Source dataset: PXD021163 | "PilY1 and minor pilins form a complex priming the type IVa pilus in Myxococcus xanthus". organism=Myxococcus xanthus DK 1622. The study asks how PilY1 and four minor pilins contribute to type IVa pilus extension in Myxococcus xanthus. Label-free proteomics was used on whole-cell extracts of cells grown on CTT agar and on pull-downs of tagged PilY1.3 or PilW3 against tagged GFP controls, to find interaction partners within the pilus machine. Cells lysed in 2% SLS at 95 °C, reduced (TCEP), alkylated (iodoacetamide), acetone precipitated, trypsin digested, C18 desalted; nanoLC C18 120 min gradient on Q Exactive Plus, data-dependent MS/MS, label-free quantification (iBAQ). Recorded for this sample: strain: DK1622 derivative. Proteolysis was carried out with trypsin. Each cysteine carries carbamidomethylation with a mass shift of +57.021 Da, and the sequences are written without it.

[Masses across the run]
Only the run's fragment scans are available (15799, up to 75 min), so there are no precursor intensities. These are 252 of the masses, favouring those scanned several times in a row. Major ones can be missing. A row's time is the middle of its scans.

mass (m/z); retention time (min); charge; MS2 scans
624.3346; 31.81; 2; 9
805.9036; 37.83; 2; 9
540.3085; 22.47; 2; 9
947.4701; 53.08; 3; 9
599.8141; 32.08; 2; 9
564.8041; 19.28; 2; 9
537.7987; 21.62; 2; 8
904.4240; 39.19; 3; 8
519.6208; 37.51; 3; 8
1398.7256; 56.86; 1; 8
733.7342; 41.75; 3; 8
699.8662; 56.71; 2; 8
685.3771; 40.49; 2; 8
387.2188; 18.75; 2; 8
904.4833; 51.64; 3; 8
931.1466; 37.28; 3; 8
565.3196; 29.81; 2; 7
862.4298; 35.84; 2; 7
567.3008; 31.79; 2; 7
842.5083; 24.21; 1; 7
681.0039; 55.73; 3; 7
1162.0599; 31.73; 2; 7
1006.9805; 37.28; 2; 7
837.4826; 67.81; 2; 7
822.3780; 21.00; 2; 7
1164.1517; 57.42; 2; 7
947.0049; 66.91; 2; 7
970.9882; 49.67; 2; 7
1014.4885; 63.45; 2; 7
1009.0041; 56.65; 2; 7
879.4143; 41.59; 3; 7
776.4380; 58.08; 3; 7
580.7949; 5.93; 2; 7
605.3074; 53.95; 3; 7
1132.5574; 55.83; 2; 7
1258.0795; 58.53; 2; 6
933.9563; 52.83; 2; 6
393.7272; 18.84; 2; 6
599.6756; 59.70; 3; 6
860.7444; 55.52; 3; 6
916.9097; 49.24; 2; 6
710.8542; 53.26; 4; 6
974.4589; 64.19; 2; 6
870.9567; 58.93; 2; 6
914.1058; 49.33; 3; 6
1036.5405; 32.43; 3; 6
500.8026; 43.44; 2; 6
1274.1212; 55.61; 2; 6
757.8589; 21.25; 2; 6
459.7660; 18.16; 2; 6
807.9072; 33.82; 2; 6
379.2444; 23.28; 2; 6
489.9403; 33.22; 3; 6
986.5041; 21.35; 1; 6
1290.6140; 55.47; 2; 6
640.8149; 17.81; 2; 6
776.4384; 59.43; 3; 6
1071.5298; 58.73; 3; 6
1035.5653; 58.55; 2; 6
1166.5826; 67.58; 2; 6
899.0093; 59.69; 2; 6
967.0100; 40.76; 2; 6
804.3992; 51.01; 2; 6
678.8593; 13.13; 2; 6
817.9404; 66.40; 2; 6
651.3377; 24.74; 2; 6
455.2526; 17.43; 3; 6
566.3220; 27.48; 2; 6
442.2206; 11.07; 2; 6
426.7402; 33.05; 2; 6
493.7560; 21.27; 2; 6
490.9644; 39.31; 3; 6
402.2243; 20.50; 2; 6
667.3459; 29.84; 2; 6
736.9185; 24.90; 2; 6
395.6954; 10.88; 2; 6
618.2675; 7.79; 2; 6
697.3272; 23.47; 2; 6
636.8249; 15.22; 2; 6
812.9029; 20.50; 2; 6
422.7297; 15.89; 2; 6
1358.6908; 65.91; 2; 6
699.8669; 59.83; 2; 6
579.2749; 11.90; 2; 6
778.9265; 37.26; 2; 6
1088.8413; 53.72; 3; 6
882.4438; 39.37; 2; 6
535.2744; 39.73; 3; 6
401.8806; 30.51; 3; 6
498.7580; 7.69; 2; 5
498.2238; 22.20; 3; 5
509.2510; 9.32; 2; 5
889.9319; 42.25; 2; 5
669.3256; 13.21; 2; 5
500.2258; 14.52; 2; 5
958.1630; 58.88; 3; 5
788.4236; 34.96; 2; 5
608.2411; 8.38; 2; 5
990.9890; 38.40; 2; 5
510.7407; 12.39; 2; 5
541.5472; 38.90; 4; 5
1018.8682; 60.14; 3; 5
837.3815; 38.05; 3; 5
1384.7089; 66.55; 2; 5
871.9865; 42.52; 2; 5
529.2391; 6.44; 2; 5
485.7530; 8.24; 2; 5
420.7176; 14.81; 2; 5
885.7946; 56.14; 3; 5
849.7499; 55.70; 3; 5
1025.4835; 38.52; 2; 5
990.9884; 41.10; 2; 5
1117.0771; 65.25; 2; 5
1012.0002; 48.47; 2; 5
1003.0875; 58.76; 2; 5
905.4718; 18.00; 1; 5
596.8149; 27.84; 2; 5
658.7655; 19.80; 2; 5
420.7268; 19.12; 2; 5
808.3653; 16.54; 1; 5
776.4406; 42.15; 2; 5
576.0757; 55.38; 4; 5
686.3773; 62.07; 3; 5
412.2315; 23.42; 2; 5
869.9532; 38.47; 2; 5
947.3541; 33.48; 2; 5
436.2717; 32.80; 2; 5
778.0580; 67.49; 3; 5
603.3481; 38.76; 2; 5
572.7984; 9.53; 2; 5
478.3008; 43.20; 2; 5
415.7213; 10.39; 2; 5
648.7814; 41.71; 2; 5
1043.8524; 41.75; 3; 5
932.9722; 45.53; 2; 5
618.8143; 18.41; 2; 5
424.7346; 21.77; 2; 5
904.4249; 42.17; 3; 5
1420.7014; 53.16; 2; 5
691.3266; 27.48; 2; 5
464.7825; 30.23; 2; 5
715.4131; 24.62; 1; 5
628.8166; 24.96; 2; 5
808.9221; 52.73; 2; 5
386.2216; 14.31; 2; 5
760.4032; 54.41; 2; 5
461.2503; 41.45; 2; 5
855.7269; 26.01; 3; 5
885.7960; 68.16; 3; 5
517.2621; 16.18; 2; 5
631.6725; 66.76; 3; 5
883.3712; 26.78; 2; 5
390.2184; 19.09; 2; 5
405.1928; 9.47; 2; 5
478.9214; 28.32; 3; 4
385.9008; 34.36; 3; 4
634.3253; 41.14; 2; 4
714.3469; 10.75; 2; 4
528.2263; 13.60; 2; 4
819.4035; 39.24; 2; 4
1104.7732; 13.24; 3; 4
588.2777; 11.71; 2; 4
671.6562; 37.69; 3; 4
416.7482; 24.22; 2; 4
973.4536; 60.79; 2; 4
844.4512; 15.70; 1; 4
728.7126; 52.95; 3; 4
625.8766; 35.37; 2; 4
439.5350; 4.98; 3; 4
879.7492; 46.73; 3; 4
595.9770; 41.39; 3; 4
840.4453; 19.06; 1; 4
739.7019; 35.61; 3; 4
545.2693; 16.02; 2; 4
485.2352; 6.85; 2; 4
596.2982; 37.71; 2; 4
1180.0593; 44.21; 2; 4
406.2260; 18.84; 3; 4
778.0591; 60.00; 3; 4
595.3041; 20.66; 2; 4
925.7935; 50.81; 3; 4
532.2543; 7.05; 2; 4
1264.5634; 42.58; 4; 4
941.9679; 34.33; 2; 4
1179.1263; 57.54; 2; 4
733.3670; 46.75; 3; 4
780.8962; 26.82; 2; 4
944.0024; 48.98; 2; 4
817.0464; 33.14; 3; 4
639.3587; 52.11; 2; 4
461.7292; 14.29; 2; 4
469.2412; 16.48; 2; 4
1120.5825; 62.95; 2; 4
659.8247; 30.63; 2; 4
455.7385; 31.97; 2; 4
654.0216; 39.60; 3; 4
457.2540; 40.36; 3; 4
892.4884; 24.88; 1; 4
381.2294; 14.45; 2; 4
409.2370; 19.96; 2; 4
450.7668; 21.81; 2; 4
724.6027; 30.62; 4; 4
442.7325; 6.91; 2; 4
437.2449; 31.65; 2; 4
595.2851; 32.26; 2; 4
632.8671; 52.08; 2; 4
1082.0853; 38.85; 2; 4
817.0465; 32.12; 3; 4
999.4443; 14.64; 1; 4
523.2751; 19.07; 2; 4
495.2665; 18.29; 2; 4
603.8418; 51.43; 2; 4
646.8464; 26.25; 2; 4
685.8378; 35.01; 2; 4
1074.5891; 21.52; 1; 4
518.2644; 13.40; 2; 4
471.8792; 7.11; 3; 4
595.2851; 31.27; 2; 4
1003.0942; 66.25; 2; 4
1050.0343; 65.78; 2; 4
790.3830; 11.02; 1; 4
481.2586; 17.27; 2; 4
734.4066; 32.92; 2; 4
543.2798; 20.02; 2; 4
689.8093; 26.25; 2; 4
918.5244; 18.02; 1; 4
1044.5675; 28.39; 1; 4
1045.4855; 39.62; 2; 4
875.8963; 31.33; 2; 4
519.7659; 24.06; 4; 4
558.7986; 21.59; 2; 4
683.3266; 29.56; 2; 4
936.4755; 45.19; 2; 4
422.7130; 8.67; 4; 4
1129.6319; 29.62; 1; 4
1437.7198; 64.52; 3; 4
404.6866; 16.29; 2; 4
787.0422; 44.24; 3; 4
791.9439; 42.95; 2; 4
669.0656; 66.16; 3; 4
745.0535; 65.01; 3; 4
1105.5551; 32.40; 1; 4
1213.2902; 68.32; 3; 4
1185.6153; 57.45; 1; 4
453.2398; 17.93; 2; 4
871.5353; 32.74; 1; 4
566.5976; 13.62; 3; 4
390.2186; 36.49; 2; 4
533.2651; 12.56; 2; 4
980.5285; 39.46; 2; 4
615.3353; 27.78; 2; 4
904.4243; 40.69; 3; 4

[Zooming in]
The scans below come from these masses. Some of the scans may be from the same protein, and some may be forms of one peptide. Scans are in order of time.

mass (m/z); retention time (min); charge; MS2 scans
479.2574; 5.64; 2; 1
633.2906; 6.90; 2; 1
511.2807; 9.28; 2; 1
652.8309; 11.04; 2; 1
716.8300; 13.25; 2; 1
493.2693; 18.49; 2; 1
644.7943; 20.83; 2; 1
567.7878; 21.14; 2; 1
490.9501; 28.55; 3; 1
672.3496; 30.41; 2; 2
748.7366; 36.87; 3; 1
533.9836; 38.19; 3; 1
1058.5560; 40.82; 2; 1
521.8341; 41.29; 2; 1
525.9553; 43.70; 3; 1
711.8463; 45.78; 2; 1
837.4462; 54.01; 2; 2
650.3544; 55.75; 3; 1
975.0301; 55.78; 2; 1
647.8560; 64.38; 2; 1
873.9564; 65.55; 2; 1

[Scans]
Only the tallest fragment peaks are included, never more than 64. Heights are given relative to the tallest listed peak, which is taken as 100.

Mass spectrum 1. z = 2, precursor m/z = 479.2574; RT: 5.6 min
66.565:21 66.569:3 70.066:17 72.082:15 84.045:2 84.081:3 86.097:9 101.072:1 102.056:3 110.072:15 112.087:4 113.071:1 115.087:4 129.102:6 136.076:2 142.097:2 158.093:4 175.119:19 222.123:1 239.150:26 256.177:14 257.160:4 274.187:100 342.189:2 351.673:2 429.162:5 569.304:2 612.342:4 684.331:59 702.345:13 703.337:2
Best match: VRPSEDVR
Confidence: 95%
From: Cytochrome oxidase assembly protein (MXAN_0602, Q1DEQ3)
Matched peaks: [(274.19, "y(2)"), (684.33, "b(6)"), (239.15, "b(2)-NH3"), (175.12, "y(1)"), (70.07, "imm P"), (72.08, "imm V"), (256.18, "b(2)"), (702.35, "y(6)"), (429.16, "internal PSED"), (112.09, "imm R-NH3"), (257.16, "y(2)-NH3"), (158.09, "y(1)-NH3"), (102.06, "imm E"), (84.05, "imm E-H2O"), (569.30, "b(5)"), (351.67, "y(6) 2+")]

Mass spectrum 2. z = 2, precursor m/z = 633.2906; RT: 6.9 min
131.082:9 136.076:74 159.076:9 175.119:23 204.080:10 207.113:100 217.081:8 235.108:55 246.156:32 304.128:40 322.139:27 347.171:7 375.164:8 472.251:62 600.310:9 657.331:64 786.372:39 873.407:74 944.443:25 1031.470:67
Best match: AYSASEGQPEAR
Confidence: 99%
From: Membrane protein (MXAN_5625, Q1D0Q9)
Matched peaks: [(207.11, "a(2)"), (873.41, "y(8)"), (136.08, "imm Y"), (1031.47, "y(10)"), (657.33, "y(6)"), (472.25, "y(4)"), (235.11, "b(2)"), (304.13, "b(3)-H2O"), (786.37, "y(7)"), (246.16, "y(2)"), (322.14, "b(3)"), (944.44, "y(9)"), (175.12, "y(1)"), (131.08, "internal SA-CO"), (600.31, "y(5)"), (159.08, "internal SA"), (217.08, "internal SE"), (375.16, "b(4)-H2O")]

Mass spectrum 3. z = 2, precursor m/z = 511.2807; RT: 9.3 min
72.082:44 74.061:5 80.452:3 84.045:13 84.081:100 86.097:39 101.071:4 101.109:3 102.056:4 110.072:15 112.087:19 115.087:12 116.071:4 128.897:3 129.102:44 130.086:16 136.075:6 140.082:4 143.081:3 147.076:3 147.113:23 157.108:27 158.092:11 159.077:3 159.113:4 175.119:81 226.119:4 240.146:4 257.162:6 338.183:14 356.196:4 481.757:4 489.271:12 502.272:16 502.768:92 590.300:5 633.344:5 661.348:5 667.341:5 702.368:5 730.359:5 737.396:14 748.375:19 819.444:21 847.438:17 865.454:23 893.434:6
Best match: RQTFGASVR
Confidence: 99%
From: Transporter (MXAN_6785, Q1CXH1)
Matched peaks: [(502.77, "precursor-NH3 2+"), (175.12, "y(1)"), (72.08, "imm V"), (157.11, "y(1)-H2O"), (865.45, "y(8)"), (819.44, "a(8)"), (748.38, "b(7)"), (112.09, "imm R-NH3"), (847.44, "b(8)"), (502.27, "precursor-H2O 2+"), (737.40, "y(7)"), (84.05, "imm Q-NH3"), (489.27, "y(5)"), (158.09, "y(1)-NH3"), (257.16, "y(2)-NH3"), (74.06, "imm T"), (633.34, "a(6)"), (730.36, "b(7)-H2O"), (590.30, "b(5)"), (661.35, "b(6)"), (101.07, "imm Q"), (159.08, "internal AS")]

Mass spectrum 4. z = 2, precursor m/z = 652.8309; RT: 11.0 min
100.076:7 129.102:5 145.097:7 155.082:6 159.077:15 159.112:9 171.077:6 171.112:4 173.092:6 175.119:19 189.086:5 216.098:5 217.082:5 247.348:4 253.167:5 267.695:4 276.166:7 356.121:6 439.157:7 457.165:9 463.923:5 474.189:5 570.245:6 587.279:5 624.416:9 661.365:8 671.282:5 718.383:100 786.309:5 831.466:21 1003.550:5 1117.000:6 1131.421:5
Best match: TGGSGNIGATNVTR
Confidence: 99%
From: Glycerol-3-phosphate acyltransferase (plsY, Q1DCA9)
Matched peaks: [(718.38, "y(7)"), (831.47, "y(8)"), (175.12, "y(1)"), (159.08, "b(2)"), (457.17, "b(6)-NH3"), (661.37, "y(6)"), (145.10, "internal AT-CO"), (276.17, "y(2)"), (173.09, "internal AT"), (570.25, "b(7)-NH3"), (155.08, "internal AT-H2O"), (216.10, "b(3)"), (587.28, "b(7)"), (474.19, "b(6)"), (171.11, "internal IG")]

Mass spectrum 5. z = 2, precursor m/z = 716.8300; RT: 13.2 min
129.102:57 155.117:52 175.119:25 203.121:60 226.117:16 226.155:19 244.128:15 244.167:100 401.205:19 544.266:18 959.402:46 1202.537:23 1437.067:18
Best match: KSYAGTYDDAWR
Confidence: 60%
Not ruled out: other (40%)
From: DUF2169 domain-containing protein (HNV28_16830, A0A7Y4IIZ5), if the peptide is right
Matched peaks: [(175.12, "y(1)")]

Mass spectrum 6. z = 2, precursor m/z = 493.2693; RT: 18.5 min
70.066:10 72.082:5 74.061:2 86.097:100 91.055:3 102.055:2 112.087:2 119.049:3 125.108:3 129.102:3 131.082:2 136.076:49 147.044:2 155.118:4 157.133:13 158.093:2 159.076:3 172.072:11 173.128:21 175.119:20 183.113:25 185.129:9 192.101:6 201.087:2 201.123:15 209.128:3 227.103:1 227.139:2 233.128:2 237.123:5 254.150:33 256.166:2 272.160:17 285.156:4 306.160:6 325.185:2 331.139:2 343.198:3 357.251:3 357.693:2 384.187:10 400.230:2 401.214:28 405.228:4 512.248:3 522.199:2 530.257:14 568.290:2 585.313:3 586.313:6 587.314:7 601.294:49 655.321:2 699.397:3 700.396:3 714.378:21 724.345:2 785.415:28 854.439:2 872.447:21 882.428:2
Best match: LSALAEPER
Confidence: 99%
From: ABC transporter, ATP-binding protein (MXAN_3208, Q1D7G4)
Matched peaks: [(86.10, "imm L/I"), (601.29, "y(5)"), (254.15, "b(3)-H2O"), (401.21, "y(3)"), (785.42, "y(7)"), (183.11, "b(2)-H2O"), (714.38, "y(6)"), (173.13, "a(2)"), (872.45, "y(8)"), (175.12, "y(1)"), (272.16, "b(3)"), (201.12, "b(2)"), (530.26, "y(4)"), (157.13, "internal AL-CO"), (70.07, "imm P"), (384.19, "y(3)-NH3"), (185.13, "internal AL"), (159.08, "internal SA"), (343.20, "internal SALA"), (512.25, "y(4)-H2O"), (131.08, "internal SA-CO"), (201.09, "internal AE"), (158.09, "y(1)-NH3"), (256.17, "internal ALA"), (102.06, "imm E"), (357.69, "y(6) 2+"), (112.09, "imm R-NH3"), (854.44, "y(8)-H2O"), (227.10, "internal EP")]

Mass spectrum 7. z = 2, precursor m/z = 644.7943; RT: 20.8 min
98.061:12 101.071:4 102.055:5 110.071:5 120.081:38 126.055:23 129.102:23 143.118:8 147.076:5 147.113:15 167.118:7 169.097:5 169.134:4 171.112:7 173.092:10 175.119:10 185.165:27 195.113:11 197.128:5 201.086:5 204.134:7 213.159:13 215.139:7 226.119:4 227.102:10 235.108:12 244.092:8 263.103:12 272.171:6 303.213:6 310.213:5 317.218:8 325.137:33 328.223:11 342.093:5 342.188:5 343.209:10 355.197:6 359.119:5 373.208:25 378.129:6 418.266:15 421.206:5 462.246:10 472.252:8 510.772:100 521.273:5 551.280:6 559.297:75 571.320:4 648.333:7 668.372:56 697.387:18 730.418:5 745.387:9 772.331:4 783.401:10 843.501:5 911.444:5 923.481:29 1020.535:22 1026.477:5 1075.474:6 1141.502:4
Best match: FDDQDPVEAPR
Confidence: 99%
From: Membrane protein (MXAN_0289, Q1DFK4)
Matched peaks: [(668.37, "y(6)"), (120.08, "imm F"), (263.10, "b(2)"), (235.11, "a(2)"), (783.40, "y(7)"), (343.21, "y(3)"), (175.12, "y(1)"), (472.25, "y(4)"), (378.13, "b(3)"), (272.17, "y(2)"), (102.06, "imm E"), (359.12, "internal DDQ"), (1026.48, "y(9)"), (911.44, "y(8)"), (101.07, "imm Q"), (1141.50, "y(10)"), (571.32, "y(5)")]

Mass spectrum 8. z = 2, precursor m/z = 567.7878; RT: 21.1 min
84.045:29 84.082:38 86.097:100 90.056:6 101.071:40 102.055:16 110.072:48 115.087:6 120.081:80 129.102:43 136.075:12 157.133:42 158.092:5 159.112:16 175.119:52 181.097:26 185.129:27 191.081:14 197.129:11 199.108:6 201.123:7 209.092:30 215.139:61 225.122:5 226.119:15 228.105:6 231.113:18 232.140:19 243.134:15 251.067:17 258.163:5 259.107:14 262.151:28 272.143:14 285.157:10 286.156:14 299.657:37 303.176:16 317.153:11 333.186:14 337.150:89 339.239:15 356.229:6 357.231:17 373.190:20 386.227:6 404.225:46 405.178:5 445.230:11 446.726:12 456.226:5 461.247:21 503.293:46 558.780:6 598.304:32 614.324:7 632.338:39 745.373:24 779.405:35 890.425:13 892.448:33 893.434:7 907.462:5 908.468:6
Best match: EIFFHQSAR
Confidence: 99%
From: Chaperonin GroEL 1 (groEL1, Q1D3Y5)
Matched peaks: [(86.10, "imm L/I"), (120.08, "imm F"), (215.14, "a(2)"), (175.12, "y(1)"), (110.07, "imm H"), (101.07, "imm Q"), (299.66, "y(5) 2+"), (892.45, "y(7)"), (598.30, "y(5)"), (84.05, "imm E-H2O"), (745.37, "y(6)"), (461.25, "y(4)"), (373.19, "y(6) 2+"), (102.06, "a(1)"), (243.13, "b(2)"), (333.19, "y(3)"), (446.73, "y(7) 2+"), (558.78, "precursor-H2O 2+"), (225.12, "b(2)-H2O"), (158.09, "y(1)-NH3")]

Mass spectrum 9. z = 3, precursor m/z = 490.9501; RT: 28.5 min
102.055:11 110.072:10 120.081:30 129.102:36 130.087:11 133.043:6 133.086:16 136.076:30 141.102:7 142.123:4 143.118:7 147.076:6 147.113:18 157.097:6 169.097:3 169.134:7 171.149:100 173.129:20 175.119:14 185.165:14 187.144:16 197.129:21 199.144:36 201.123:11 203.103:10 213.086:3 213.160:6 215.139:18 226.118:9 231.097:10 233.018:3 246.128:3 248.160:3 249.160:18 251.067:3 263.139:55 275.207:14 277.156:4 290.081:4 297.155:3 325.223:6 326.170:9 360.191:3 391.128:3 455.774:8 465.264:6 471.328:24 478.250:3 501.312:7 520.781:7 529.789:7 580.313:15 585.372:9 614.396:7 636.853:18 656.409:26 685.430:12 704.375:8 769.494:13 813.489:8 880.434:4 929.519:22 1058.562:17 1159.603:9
Best match: VVLTECIANPVKK
Confidence: 99%
From: Protein translocase subunit SecD (secD, Q1D3B6)
Matched peaks: [(171.15, "a(2)"), (129.10, "y(1)-H2O"), (199.14, "b(2)"), (656.41, "y(6)"), (471.33, "y(4)"), (929.52, "y(8)"), (197.13, "internal PV"), (215.14, "internal LT"), (147.11, "y(1)"), (636.85, "y(11) 2+"), (1058.56, "y(9)"), (187.14, "internal LT-CO"), (580.31, "y(10) 2+"), (275.21, "y(2)"), (185.17, "internal VL-CO"), (769.49, "y(7)"), (130.09, "y(1)-NH3"), (102.06, "imm E"), (231.10, "internal TE"), (203.10, "internal TE-CO"), (585.37, "y(5)"), (1159.60, "y(10)"), (529.79, "y(9) 2+"), (520.78, "y(9)-H2O 2+"), (169.13, "internal PV-CO"), (133.04, "imm C(cam)"), (213.16, "internal VL"), (465.26, "y(8) 2+"), (325.22, "internal PVK"), (290.08, "internal EC"), (391.13, "internal TEC"), (213.09, "internal TE-H2O")]

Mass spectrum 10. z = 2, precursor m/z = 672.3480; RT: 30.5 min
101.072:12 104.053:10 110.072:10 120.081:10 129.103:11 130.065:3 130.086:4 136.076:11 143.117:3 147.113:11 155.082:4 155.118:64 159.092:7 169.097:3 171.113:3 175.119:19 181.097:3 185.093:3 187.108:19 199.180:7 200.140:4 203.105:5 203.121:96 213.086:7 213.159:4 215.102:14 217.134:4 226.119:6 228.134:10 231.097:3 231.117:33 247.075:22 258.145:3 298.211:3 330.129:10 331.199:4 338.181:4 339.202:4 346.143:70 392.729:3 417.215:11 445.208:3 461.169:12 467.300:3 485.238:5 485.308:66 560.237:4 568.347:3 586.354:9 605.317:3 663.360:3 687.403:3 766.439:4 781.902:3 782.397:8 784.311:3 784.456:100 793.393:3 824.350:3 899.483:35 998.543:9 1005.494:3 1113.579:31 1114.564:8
Best match: VMDVDPTTPGALK
Confidence: 99%
From: ABC transporter, ATP-binding protein (MXAN_3208, Q1D7G4)
Matched peaks: [(784.46, "y(8)"), (203.12, "a(2)"), (346.14, "b(3)"), (485.31, "y(5)"), (899.48, "y(9)"), (231.12, "b(2)"), (1113.58, "y(11)"), (247.08, "internal MD"), (187.11, "internal DV-CO"), (215.10, "internal DV"), (461.17, "internal MDVD"), (147.11, "y(1)"), (417.22, "a(4)"), (129.10, "y(1)-H2O"), (330.13, "internal DVD"), (104.05, "imm M"), (586.35, "y(6)"), (998.54, "y(10)"), (213.09, "internal DP"), (226.12, "internal PGA"), (203.11, "internal TT"), (560.24, "b(5)"), (155.08, "internal PG"), (130.09, "y(1)-NH3"), (339.20, "internal PGAL"), (766.44, "y(8)-H2O"), (185.09, "internal DP-CO"), (445.21, "b(4)"), (687.40, "y(7)"), (392.73, "y(8) 2+"), (568.35, "y(6)-H2O")]

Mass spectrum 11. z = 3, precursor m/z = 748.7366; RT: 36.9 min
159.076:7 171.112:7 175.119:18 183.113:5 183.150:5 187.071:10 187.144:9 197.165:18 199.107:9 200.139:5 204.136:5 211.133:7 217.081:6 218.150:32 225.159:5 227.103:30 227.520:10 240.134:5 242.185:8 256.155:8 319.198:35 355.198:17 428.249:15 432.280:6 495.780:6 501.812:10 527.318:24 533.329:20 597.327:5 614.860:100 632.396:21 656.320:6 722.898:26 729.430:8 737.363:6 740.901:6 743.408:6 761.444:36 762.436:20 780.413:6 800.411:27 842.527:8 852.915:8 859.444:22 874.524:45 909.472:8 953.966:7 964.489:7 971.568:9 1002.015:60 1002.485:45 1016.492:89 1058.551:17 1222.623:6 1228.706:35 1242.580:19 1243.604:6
Best match: KLGEVSADTDPEKLEVTLTAK
Confidence: 99%
From: Protein translocase subunit SecD (secD, Q1D3B6)
Matched peaks: [(614.86, "y(11) 2+"), (1016.49, "b(10)"), (1002.02, "y(19) 2+"), (874.52, "y(8)"), (761.44, "y(7)"), (1228.71, "y(11)"), (319.20, "y(3)"), (218.15, "y(2)"), (227.10, "internal PE"), (800.41, "b(8)"), (722.90, "y(13) 2+"), (527.32, "b(5)"), (859.44, "y(16) 2+"), (632.40, "y(6)"), (533.33, "y(5)"), (1242.58, "b(12)"), (355.20, "internal PEK"), (1058.55, "y(20) 2+"), (428.25, "b(4)"), (501.81, "y(9) 2+"), (187.07, "internal GE"), (199.11, "internal PE-CO"), (242.19, "b(2)"), (964.49, "y(18)-H2O 2+"), (159.08, "internal SA"), (171.11, "internal LG"), (217.08, "internal DT"), (432.28, "y(4)"), (780.41, "y(14) 2+"), (200.14, "y(2)-H2O"), (597.33, "b(6)-NH3"), (225.16, "b(2)-NH3")]

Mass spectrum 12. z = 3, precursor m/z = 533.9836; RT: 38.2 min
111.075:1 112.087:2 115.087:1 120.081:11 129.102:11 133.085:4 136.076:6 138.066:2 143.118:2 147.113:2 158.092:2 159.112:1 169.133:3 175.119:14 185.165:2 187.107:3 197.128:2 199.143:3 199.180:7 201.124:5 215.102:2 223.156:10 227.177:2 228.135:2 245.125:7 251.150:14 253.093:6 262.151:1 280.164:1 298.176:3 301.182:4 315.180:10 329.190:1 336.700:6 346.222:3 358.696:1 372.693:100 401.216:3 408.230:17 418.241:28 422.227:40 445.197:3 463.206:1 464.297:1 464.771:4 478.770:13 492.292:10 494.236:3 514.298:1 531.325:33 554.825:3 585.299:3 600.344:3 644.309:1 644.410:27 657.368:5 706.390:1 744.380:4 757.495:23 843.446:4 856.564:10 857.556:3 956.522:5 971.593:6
Best match: HLLQHDVLILGVSR
Confidence: 99%
From: ABC transporter, ATP-binding protein (MXAN_3208, Q1D7G4)
Matched peaks: [(372.69, "b(6) 2+"), (422.23, "b(7) 2+"), (531.33, "y(5)"), (418.24, "y(4)"), (644.41, "y(6)"), (757.50, "y(7)"), (175.12, "y(1)"), (251.15, "b(2)"), (478.77, "b(8) 2+"), (492.29, "b(4)"), (315.18, "b(5) 2+"), (856.56, "y(8)"), (223.16, "a(2)"), (199.18, "internal LL-CO"), (245.13, "y(2)-NH3"), (253.09, "internal HD"), (971.59, "y(9)"), (744.38, "b(6)"), (843.45, "b(7)"), (554.83, "y(10) 2+"), (346.22, "b(3)-H2O"), (187.11, "internal VS"), (401.22, "y(4)-NH3"), (494.24, "internal LQHD"), (227.18, "internal LL"), (158.09, "y(1)-NH3"), (215.10, "internal DV"), (112.09, "imm R-NH3"), (514.30, "y(5)-NH3"), (464.30, "a(4)"), (262.15, "y(2)"), (159.11, "internal VS-CO")]

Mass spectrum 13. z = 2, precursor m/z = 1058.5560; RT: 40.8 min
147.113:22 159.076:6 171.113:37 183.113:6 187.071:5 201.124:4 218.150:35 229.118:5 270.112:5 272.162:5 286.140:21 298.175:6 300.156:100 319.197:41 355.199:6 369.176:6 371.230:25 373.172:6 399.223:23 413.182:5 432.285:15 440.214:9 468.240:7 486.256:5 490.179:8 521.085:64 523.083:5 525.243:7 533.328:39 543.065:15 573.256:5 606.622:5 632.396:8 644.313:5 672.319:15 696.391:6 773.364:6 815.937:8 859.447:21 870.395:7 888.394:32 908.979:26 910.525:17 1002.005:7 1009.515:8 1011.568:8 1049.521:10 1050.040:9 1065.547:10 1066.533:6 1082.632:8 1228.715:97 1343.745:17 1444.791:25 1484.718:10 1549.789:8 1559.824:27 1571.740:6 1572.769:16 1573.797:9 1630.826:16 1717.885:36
Compared with scan 11, the neutral mass is about 128.09 Da lighter. The peaks in common include scan 11's y(2), y(3), y(4), y(5), y(6), y(11), y(16) 2+ and y(19) 2+. Shifted by that mass: scan 11's b(4) to 300.16 (b(3) here), b(5) to 399.22 (b(4) here), b(8) to 672.32 (b(7) here), b(10) to 888.39 (b(9) here).
Best match: LGEVSADTDPEKLEVTLTAK
Confidence: 99%
From: Protein translocase subunit SecD (secD, Q1D3B6)
Matched peaks: [(300.16, "b(3)"), (1228.72, "y(11)"), (319.20, "y(3)"), (533.33, "y(5)"), (171.11, "b(2)"), (1717.89, "y(16)"), (218.15, "y(2)"), (888.39, "b(9)"), (1559.82, "y(14)"), (908.98, "y(17) 2+"), (371.23, "a(4)"), (1444.79, "y(13)"), (399.22, "b(4)"), (147.11, "y(1)"), (859.45, "y(16) 2+"), (286.14, "internal GEV"), (1343.75, "y(12)"), (432.29, "y(4)"), (672.32, "b(7)"), (1484.72, "b(14)"), (1050.04, "precursor-NH3 2+"), (632.40, "y(6)"), (815.94, "y(15) 2+"), (468.24, "b(5)-H2O"), (1002.01, "y(19) 2+"), (373.17, "internal GEVS"), (773.36, "b(8)"), (696.39, "internal PEKLEV"), (355.20, "internal PEK"), (159.08, "internal SA"), (272.16, "a(3)"), (187.07, "internal GE"), (486.26, "b(5)"), (229.12, "internal EV"), (201.12, "y(2)-NH3")]

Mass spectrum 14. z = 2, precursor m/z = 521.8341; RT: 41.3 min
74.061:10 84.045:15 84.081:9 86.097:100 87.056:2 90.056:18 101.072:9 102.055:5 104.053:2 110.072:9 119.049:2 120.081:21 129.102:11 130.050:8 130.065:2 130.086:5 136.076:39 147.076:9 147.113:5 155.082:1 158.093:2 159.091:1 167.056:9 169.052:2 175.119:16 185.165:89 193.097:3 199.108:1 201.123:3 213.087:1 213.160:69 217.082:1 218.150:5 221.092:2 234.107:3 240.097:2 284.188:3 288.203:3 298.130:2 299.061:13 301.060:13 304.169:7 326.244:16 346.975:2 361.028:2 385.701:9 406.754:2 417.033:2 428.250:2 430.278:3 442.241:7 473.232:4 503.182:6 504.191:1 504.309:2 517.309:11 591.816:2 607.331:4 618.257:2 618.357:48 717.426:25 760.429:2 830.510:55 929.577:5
Best match: IVLVTSLAAR
Confidence: 99%
From: Oxidoreductase, short chain dehydrogenase/reductase family (MXAN_0915, Q1DDU7)
Matched peaks: [(86.10, "imm L/I"), (185.17, "a(2)"), (213.16, "b(2)"), (830.51, "y(8)"), (618.36, "y(6)"), (717.43, "y(7)"), (175.12, "y(1)"), (326.24, "b(3)"), (517.31, "y(5)"), (74.06, "imm T"), (929.58, "y(9)"), (201.12, "internal VT"), (430.28, "y(4)"), (158.09, "y(1)-NH3"), (406.75, "y(8)-H2O 2+")]

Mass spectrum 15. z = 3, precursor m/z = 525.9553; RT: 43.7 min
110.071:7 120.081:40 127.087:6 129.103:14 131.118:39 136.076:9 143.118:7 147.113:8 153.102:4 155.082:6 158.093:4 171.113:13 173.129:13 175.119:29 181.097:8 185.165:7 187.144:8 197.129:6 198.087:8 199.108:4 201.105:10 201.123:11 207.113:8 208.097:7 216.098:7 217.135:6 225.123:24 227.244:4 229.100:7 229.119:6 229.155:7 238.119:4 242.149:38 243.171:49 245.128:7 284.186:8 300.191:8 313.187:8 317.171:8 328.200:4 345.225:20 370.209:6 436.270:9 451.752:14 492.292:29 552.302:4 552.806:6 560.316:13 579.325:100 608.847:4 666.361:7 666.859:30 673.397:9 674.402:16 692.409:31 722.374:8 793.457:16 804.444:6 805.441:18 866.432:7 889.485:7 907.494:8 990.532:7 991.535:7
Best match: LQAGPTTNTLSFGLR
Confidence: 99%
From: Outer membrane protein beta-barrel domain-containing protein (MXAN_6366, Q1CYN3)
Matched peaks: [(579.33, "y(5)"), (120.08, "imm F"), (242.15, "b(2)"), (692.41, "y(6)"), (492.29, "y(4)"), (175.12, "y(1)"), (225.12, "b(2)-NH3"), (345.23, "y(3)"), (674.40, "y(6)-H2O"), (793.46, "y(7)"), (171.11, "internal GL"), (173.13, "internal LS-CO"), (201.12, "internal LS"), (907.49, "y(8)"), (313.19, "b(3)"), (198.09, "internal TN-H2O"), (181.10, "internal PT-H2O"), (143.12, "internal GL-CO"), (866.43, "b(9)-H2O"), (889.49, "y(8)-H2O"), (216.10, "internal TN"), (991.54, "y(9)-H2O 13C"), (990.53, "y(9)-H2O"), (370.21, "b(4)"), (127.09, "internal GP-CO"), (155.08, "internal GP"), (158.09, "y(1)-NH3"), (328.20, "y(3)-NH3"), (199.11, "internal PT")]

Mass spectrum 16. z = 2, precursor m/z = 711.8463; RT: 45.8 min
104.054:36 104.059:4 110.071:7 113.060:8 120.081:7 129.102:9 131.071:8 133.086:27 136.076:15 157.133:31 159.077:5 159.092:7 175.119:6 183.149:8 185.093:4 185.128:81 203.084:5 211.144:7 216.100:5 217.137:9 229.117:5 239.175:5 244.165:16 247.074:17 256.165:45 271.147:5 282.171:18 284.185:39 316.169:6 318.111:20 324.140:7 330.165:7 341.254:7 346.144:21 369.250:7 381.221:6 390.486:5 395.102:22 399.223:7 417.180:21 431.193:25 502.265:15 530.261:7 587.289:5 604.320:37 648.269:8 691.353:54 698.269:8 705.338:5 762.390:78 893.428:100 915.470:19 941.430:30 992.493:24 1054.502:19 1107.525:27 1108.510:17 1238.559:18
Best match: LAMDVMASPAFGGR
Confidence: 99%
From: Uncharacterized protein (MXAN_7088, Q1CWM2)
Matched peaks: [(893.43, "y(9)"), (185.13, "b(2)"), (762.39, "y(8)"), (691.35, "y(7)"), (604.32, "y(6)"), (104.05, "imm M"), (157.13, "a(2)"), (1107.53, "y(11)"), (431.19, "b(4)"), (992.49, "y(10)"), (417.18, "internal AMDV"), (346.14, "internal MDV"), (318.11, "internal AMD"), (1238.56, "y(12)"), (247.07, "internal MD"), (530.26, "b(5)"), (120.08, "imm F"), (316.17, "b(3)"), (175.12, "y(1)"), (587.29, "y(6)-NH3"), (159.08, "internal AS"), (203.08, "internal AM"), (185.09, "internal SP")]

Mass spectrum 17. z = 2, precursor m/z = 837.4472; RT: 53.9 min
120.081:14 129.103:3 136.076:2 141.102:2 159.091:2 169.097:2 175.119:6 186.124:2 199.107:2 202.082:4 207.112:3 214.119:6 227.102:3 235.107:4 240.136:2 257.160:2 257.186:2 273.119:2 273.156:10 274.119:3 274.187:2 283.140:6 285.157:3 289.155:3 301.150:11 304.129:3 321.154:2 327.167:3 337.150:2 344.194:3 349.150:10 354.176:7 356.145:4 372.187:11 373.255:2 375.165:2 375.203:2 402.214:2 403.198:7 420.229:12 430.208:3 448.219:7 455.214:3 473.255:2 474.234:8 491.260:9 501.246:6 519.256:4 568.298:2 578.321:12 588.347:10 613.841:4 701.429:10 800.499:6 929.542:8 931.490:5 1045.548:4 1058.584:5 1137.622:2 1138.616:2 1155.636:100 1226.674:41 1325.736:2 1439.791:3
Best match: FSGGVAPEEVISQVVR
Confidence: 99%
From: ABC transporter, ATP-binding protein (MXAN_3208, Q1D7G4)
Matched peaks: [(1155.64, "y(10)"), (1226.67, "y(11)"), (120.08, "imm F"), (578.32, "y(10) 2+"), (301.15, "internal SGGV"), (588.35, "y(5)"), (701.43, "y(6)"), (349.15, "b(4)"), (491.26, "a(6)"), (929.54, "y(8)"), (448.22, "b(5)"), (214.12, "internal GGV"), (800.50, "y(7)"), (175.12, "y(1)"), (501.25, "b(6)-H2O"), (1058.58, "y(9)"), (613.84, "y(11) 2+"), (519.26, "b(6)"), (202.08, "internal SGG"), (235.11, "b(2)"), (356.15, "internal PEE"), (207.11, "a(2)"), (227.10, "internal PE"), (455.21, "internal PEEV"), (430.21, "b(5)-H2O"), (1439.79, "y(14)"), (285.16, "internal GGVA"), (274.12, "b(3)-H2O"), (274.19, "y(2)"), (1325.74, "y(12)"), (373.26, "y(3)"), (568.30, "internal PEEVI"), (321.15, "a(4)"), (257.16, "y(2)-NH3"), (169.10, "internal AP"), (1138.62, "y(10)-NH3"), (141.10, "internal AP-CO"), (199.11, "internal PE-CO"), (1137.62, "y(10)-H2O")]

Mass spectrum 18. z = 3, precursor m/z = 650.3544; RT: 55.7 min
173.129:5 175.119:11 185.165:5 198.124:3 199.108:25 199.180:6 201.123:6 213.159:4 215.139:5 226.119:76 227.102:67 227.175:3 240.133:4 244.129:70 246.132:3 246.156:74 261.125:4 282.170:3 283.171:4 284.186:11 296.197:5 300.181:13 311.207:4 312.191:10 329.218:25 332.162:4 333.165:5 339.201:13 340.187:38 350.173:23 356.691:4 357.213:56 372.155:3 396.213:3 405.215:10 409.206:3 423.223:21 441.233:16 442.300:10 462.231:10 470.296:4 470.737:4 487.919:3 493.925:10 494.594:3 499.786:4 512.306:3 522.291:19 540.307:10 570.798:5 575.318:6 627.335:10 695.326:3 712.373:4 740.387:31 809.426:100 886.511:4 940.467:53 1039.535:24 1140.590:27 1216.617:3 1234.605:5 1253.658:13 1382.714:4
Best match: GSVIIPELTVMPHITDAR
Confidence: 99%
From: ABC transporter, ATP-binding protein (MXAN_3208, Q1D7G4)
Matched peaks: [(809.43, "y(7)"), (226.12, "b(3)-H2O"), (246.16, "y(2)"), (244.13, "b(3)"), (227.10, "internal PE"), (357.21, "b(4)"), (940.47, "y(8)"), (340.19, "internal IPE"), (740.39, "y(13) 2+"), (1140.59, "y(10)"), (199.11, "internal PE-CO"), (329.22, "a(4)"), (1039.54, "y(9)"), (441.23, "internal PELT"), (1253.66, "y(11)"), (339.20, "b(4)-H2O"), (175.12, "y(1)"), (442.30, "a(5)"), (405.22, "y(7) 2+"), (627.34, "y(11) 2+"), (540.31, "internal PELTV"), (462.23, "y(4)"), (575.32, "y(5)"), (199.18, "internal II-CO"), (201.12, "internal TV"), (173.13, "internal TV-CO"), (185.17, "internal VI-CO"), (215.14, "internal LT"), (570.80, "y(10) 2+"), (356.69, "y(6) 2+"), (470.30, "b(5)"), (332.16, "internal TVM"), (1382.71, "y(12)"), (712.37, "y(6)"), (470.74, "y(8) 2+"), (213.16, "internal VI"), (227.18, "internal II"), (396.21, "y(7)-H2O 2+")]

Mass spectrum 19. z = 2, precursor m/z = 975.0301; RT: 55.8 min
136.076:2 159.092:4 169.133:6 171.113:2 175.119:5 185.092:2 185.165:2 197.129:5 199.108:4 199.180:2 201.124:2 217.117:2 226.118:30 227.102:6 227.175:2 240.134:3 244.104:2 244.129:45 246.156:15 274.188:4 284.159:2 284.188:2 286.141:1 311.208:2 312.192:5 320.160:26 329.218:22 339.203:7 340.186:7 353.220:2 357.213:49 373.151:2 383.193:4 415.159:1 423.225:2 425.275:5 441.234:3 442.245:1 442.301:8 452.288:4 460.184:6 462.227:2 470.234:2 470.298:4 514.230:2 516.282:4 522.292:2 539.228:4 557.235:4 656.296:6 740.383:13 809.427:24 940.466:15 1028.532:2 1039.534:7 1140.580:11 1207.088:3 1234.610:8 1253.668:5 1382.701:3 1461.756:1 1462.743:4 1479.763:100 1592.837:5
The same neutral mass as scan 18, in a different charge state and at about the same time. Recurring here: that scan's y(4), y(7), y(8), y(9), y(10), y(11), y(12) and y(13) 2+.
Best match: GSVIIPELTVMPHITDAR
Confidence: 99%
From: ABC transporter, ATP-binding protein (MXAN_3208, Q1D7G4)
Matched peaks: [(1479.76, "y(13)"), (357.21, "b(4)"), (244.13, "b(3)"), (226.12, "b(3)-H2O"), (809.43, "y(7)"), (329.22, "a(4)"), (940.47, "y(8)"), (246.16, "y(2)"), (740.38, "y(13) 2+"), (1140.58, "y(10)"), (442.30, "a(5)"), (339.20, "b(4)-H2O"), (340.19, "internal IPE"), (1039.53, "y(9)"), (227.10, "internal PE"), (1253.67, "y(11)"), (1592.84, "y(14)"), (175.12, "y(1)"), (470.30, "b(5)"), (1462.74, "y(13)-NH3"), (452.29, "b(5)-H2O"), (199.11, "internal PE-CO"), (1382.70, "y(12)"), (441.23, "internal PELT"), (462.23, "y(4)"), (201.12, "internal TV"), (199.18, "internal II-CO"), (227.18, "internal II"), (1461.76, "y(13)-H2O")]

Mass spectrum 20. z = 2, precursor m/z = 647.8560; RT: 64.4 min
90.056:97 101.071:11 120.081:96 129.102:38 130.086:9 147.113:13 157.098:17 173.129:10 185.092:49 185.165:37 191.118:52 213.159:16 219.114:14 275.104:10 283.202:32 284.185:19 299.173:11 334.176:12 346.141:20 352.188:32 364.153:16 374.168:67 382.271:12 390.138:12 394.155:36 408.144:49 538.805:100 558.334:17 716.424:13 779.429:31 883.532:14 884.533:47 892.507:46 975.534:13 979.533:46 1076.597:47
Best match: AFPSLDVFASLK
Confidence: 90%
From: Cytochrome P450 family protein (MXAN_3943, Q1D5F0)
Matched peaks: [(538.81, "y(10) 2+"), (120.08, "imm F"), (191.12, "a(2)"), (1076.60, "y(10)"), (979.53, "y(9)"), (892.51, "y(8)"), (129.10, "y(1)-H2O"), (779.43, "y(7)"), (219.11, "b(2)"), (147.11, "y(1)"), (130.09, "y(1)-NH3")]

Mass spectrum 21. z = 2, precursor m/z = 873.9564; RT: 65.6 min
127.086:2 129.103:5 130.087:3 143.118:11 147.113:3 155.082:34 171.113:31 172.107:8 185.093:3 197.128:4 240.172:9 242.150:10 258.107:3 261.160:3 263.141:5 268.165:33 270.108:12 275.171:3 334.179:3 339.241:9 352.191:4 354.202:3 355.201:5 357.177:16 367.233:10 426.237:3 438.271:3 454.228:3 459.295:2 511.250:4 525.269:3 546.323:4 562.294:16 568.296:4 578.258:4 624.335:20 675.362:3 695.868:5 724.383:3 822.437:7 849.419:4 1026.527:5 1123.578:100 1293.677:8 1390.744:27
Best match: VAADPGLPGFFESLAGAK
Confidence: 99%
From: FKBP-type peptidyl-prolyl isomerase, trigger factor family (MXAN_1178, Q1DD35)
Matched peaks: [(1123.58, "y(11)"), (155.08, "internal PG"), (268.17, "internal PGL"), (171.11, "b(2)"), (1390.74, "y(14)"), (624.34, "b(7)"), (357.18, "b(4)"), (562.29, "y(11) 2+"), (270.11, "internal DPG"), (143.12, "a(2)"), (242.15, "b(3)"), (1293.68, "y(13)"), (822.44, "y(8)"), (1026.53, "y(10)"), (695.87, "y(14) 2+"), (129.10, "y(1)-H2O"), (546.32, "y(6)"), (578.26, "internal PGFFE"), (511.25, "b(6)"), (258.11, "internal AAD"), (147.11, "y(1)"), (454.23, "b(5)"), (275.17, "y(3)"), (675.36, "y(7)"), (426.24, "a(5)"), (130.09, "y(1)-NH3"), (459.30, "y(5)"), (127.09, "internal PG-CO")]

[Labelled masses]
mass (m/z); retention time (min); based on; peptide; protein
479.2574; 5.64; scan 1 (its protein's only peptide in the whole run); VRPSEDVR; Cytochrome oxidase assembly protein (Q1DEQ3) (rests on one peptide)
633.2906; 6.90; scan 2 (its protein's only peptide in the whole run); AYSASEGQPEAR; Membrane protein (Q1D0Q9) (rests on one peptide)
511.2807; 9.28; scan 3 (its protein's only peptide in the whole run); RQTFGASVR; Transporter (Q1CXH1) (rests on one peptide)
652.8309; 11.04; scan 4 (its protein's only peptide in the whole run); TGGSGNIGATNVTR; plsY (rests on one peptide)
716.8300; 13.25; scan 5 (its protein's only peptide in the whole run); KSYAGTYDDAWR (uncertain); DUF2169 domain-containing protein (A0A7Y4IIZ5), if the peptide is right (rests on one peptide)
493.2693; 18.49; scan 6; LSALAEPER; ABC transporter, ATP-binding protein (Q1D7G4)
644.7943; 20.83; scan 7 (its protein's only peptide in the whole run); FDDQDPVEAPR; Membrane protein (Q1DFK4) (rests on one peptide)
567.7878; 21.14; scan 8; EIFFHQSAR; groEL1
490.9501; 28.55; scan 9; VVLTECIANPVKK; secD
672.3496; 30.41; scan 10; VMDVDPTTPGALK; ABC transporter, ATP-binding protein (Q1D7G4)
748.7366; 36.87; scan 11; KLGEVSADTDPEKLEVTLTAK; secD
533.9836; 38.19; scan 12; HLLQHDVLILGVSR; ABC transporter, ATP-binding protein (Q1D7G4)
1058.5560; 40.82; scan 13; LGEVSADTDPEKLEVTLTAK; secD
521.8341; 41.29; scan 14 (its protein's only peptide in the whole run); IVLVTSLAAR; Oxidoreductase, short chain dehydrogenase/reductase family (Q1DDU7) (rests on one peptide)
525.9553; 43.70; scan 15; LQAGPTTNTLSFGLR; Outer membrane protein beta-barrel domain-containing protein (Q1CYN3)
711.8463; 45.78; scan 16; LAMDVMASPAFGGR; Uncharacterized protein (Q1CWM2)
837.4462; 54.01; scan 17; FSGGVAPEEVISQVVR; ABC transporter, ATP-binding protein (Q1D7G4)
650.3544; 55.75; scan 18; GSVIIPELTVMPHITDAR; ABC transporter, ATP-binding protein (Q1D7G4)
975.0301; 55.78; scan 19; GSVIIPELTVMPHITDAR; ABC transporter, ATP-binding protein (Q1D7G4)
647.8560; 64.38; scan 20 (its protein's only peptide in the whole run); AFPSLDVFASLK; Cytochrome P450 family protein (Q1D5F0) (rests on one peptide)
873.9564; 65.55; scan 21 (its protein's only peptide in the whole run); VAADPGLPGFFESLAGAK; FKBP-type peptidyl-prolyl isomerase, trigger factor family (Q1DD35) (rests on one peptide)

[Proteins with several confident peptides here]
- Scans 6, 10, 12, 17, 18 and 19: 5 peptides of ABC transporter, ATP-binding protein (MXAN_3208, Q1D7G4). These scans cover residues 64-76, 104-112, 233-250 and 261-290 of its 302 residues.
- Scans 9, 11 and 13: 3 peptides of Protein translocase subunit SecD (secD, Q1D3B6). These scans cover residues 100-120 and 278-290 of its 590 residues.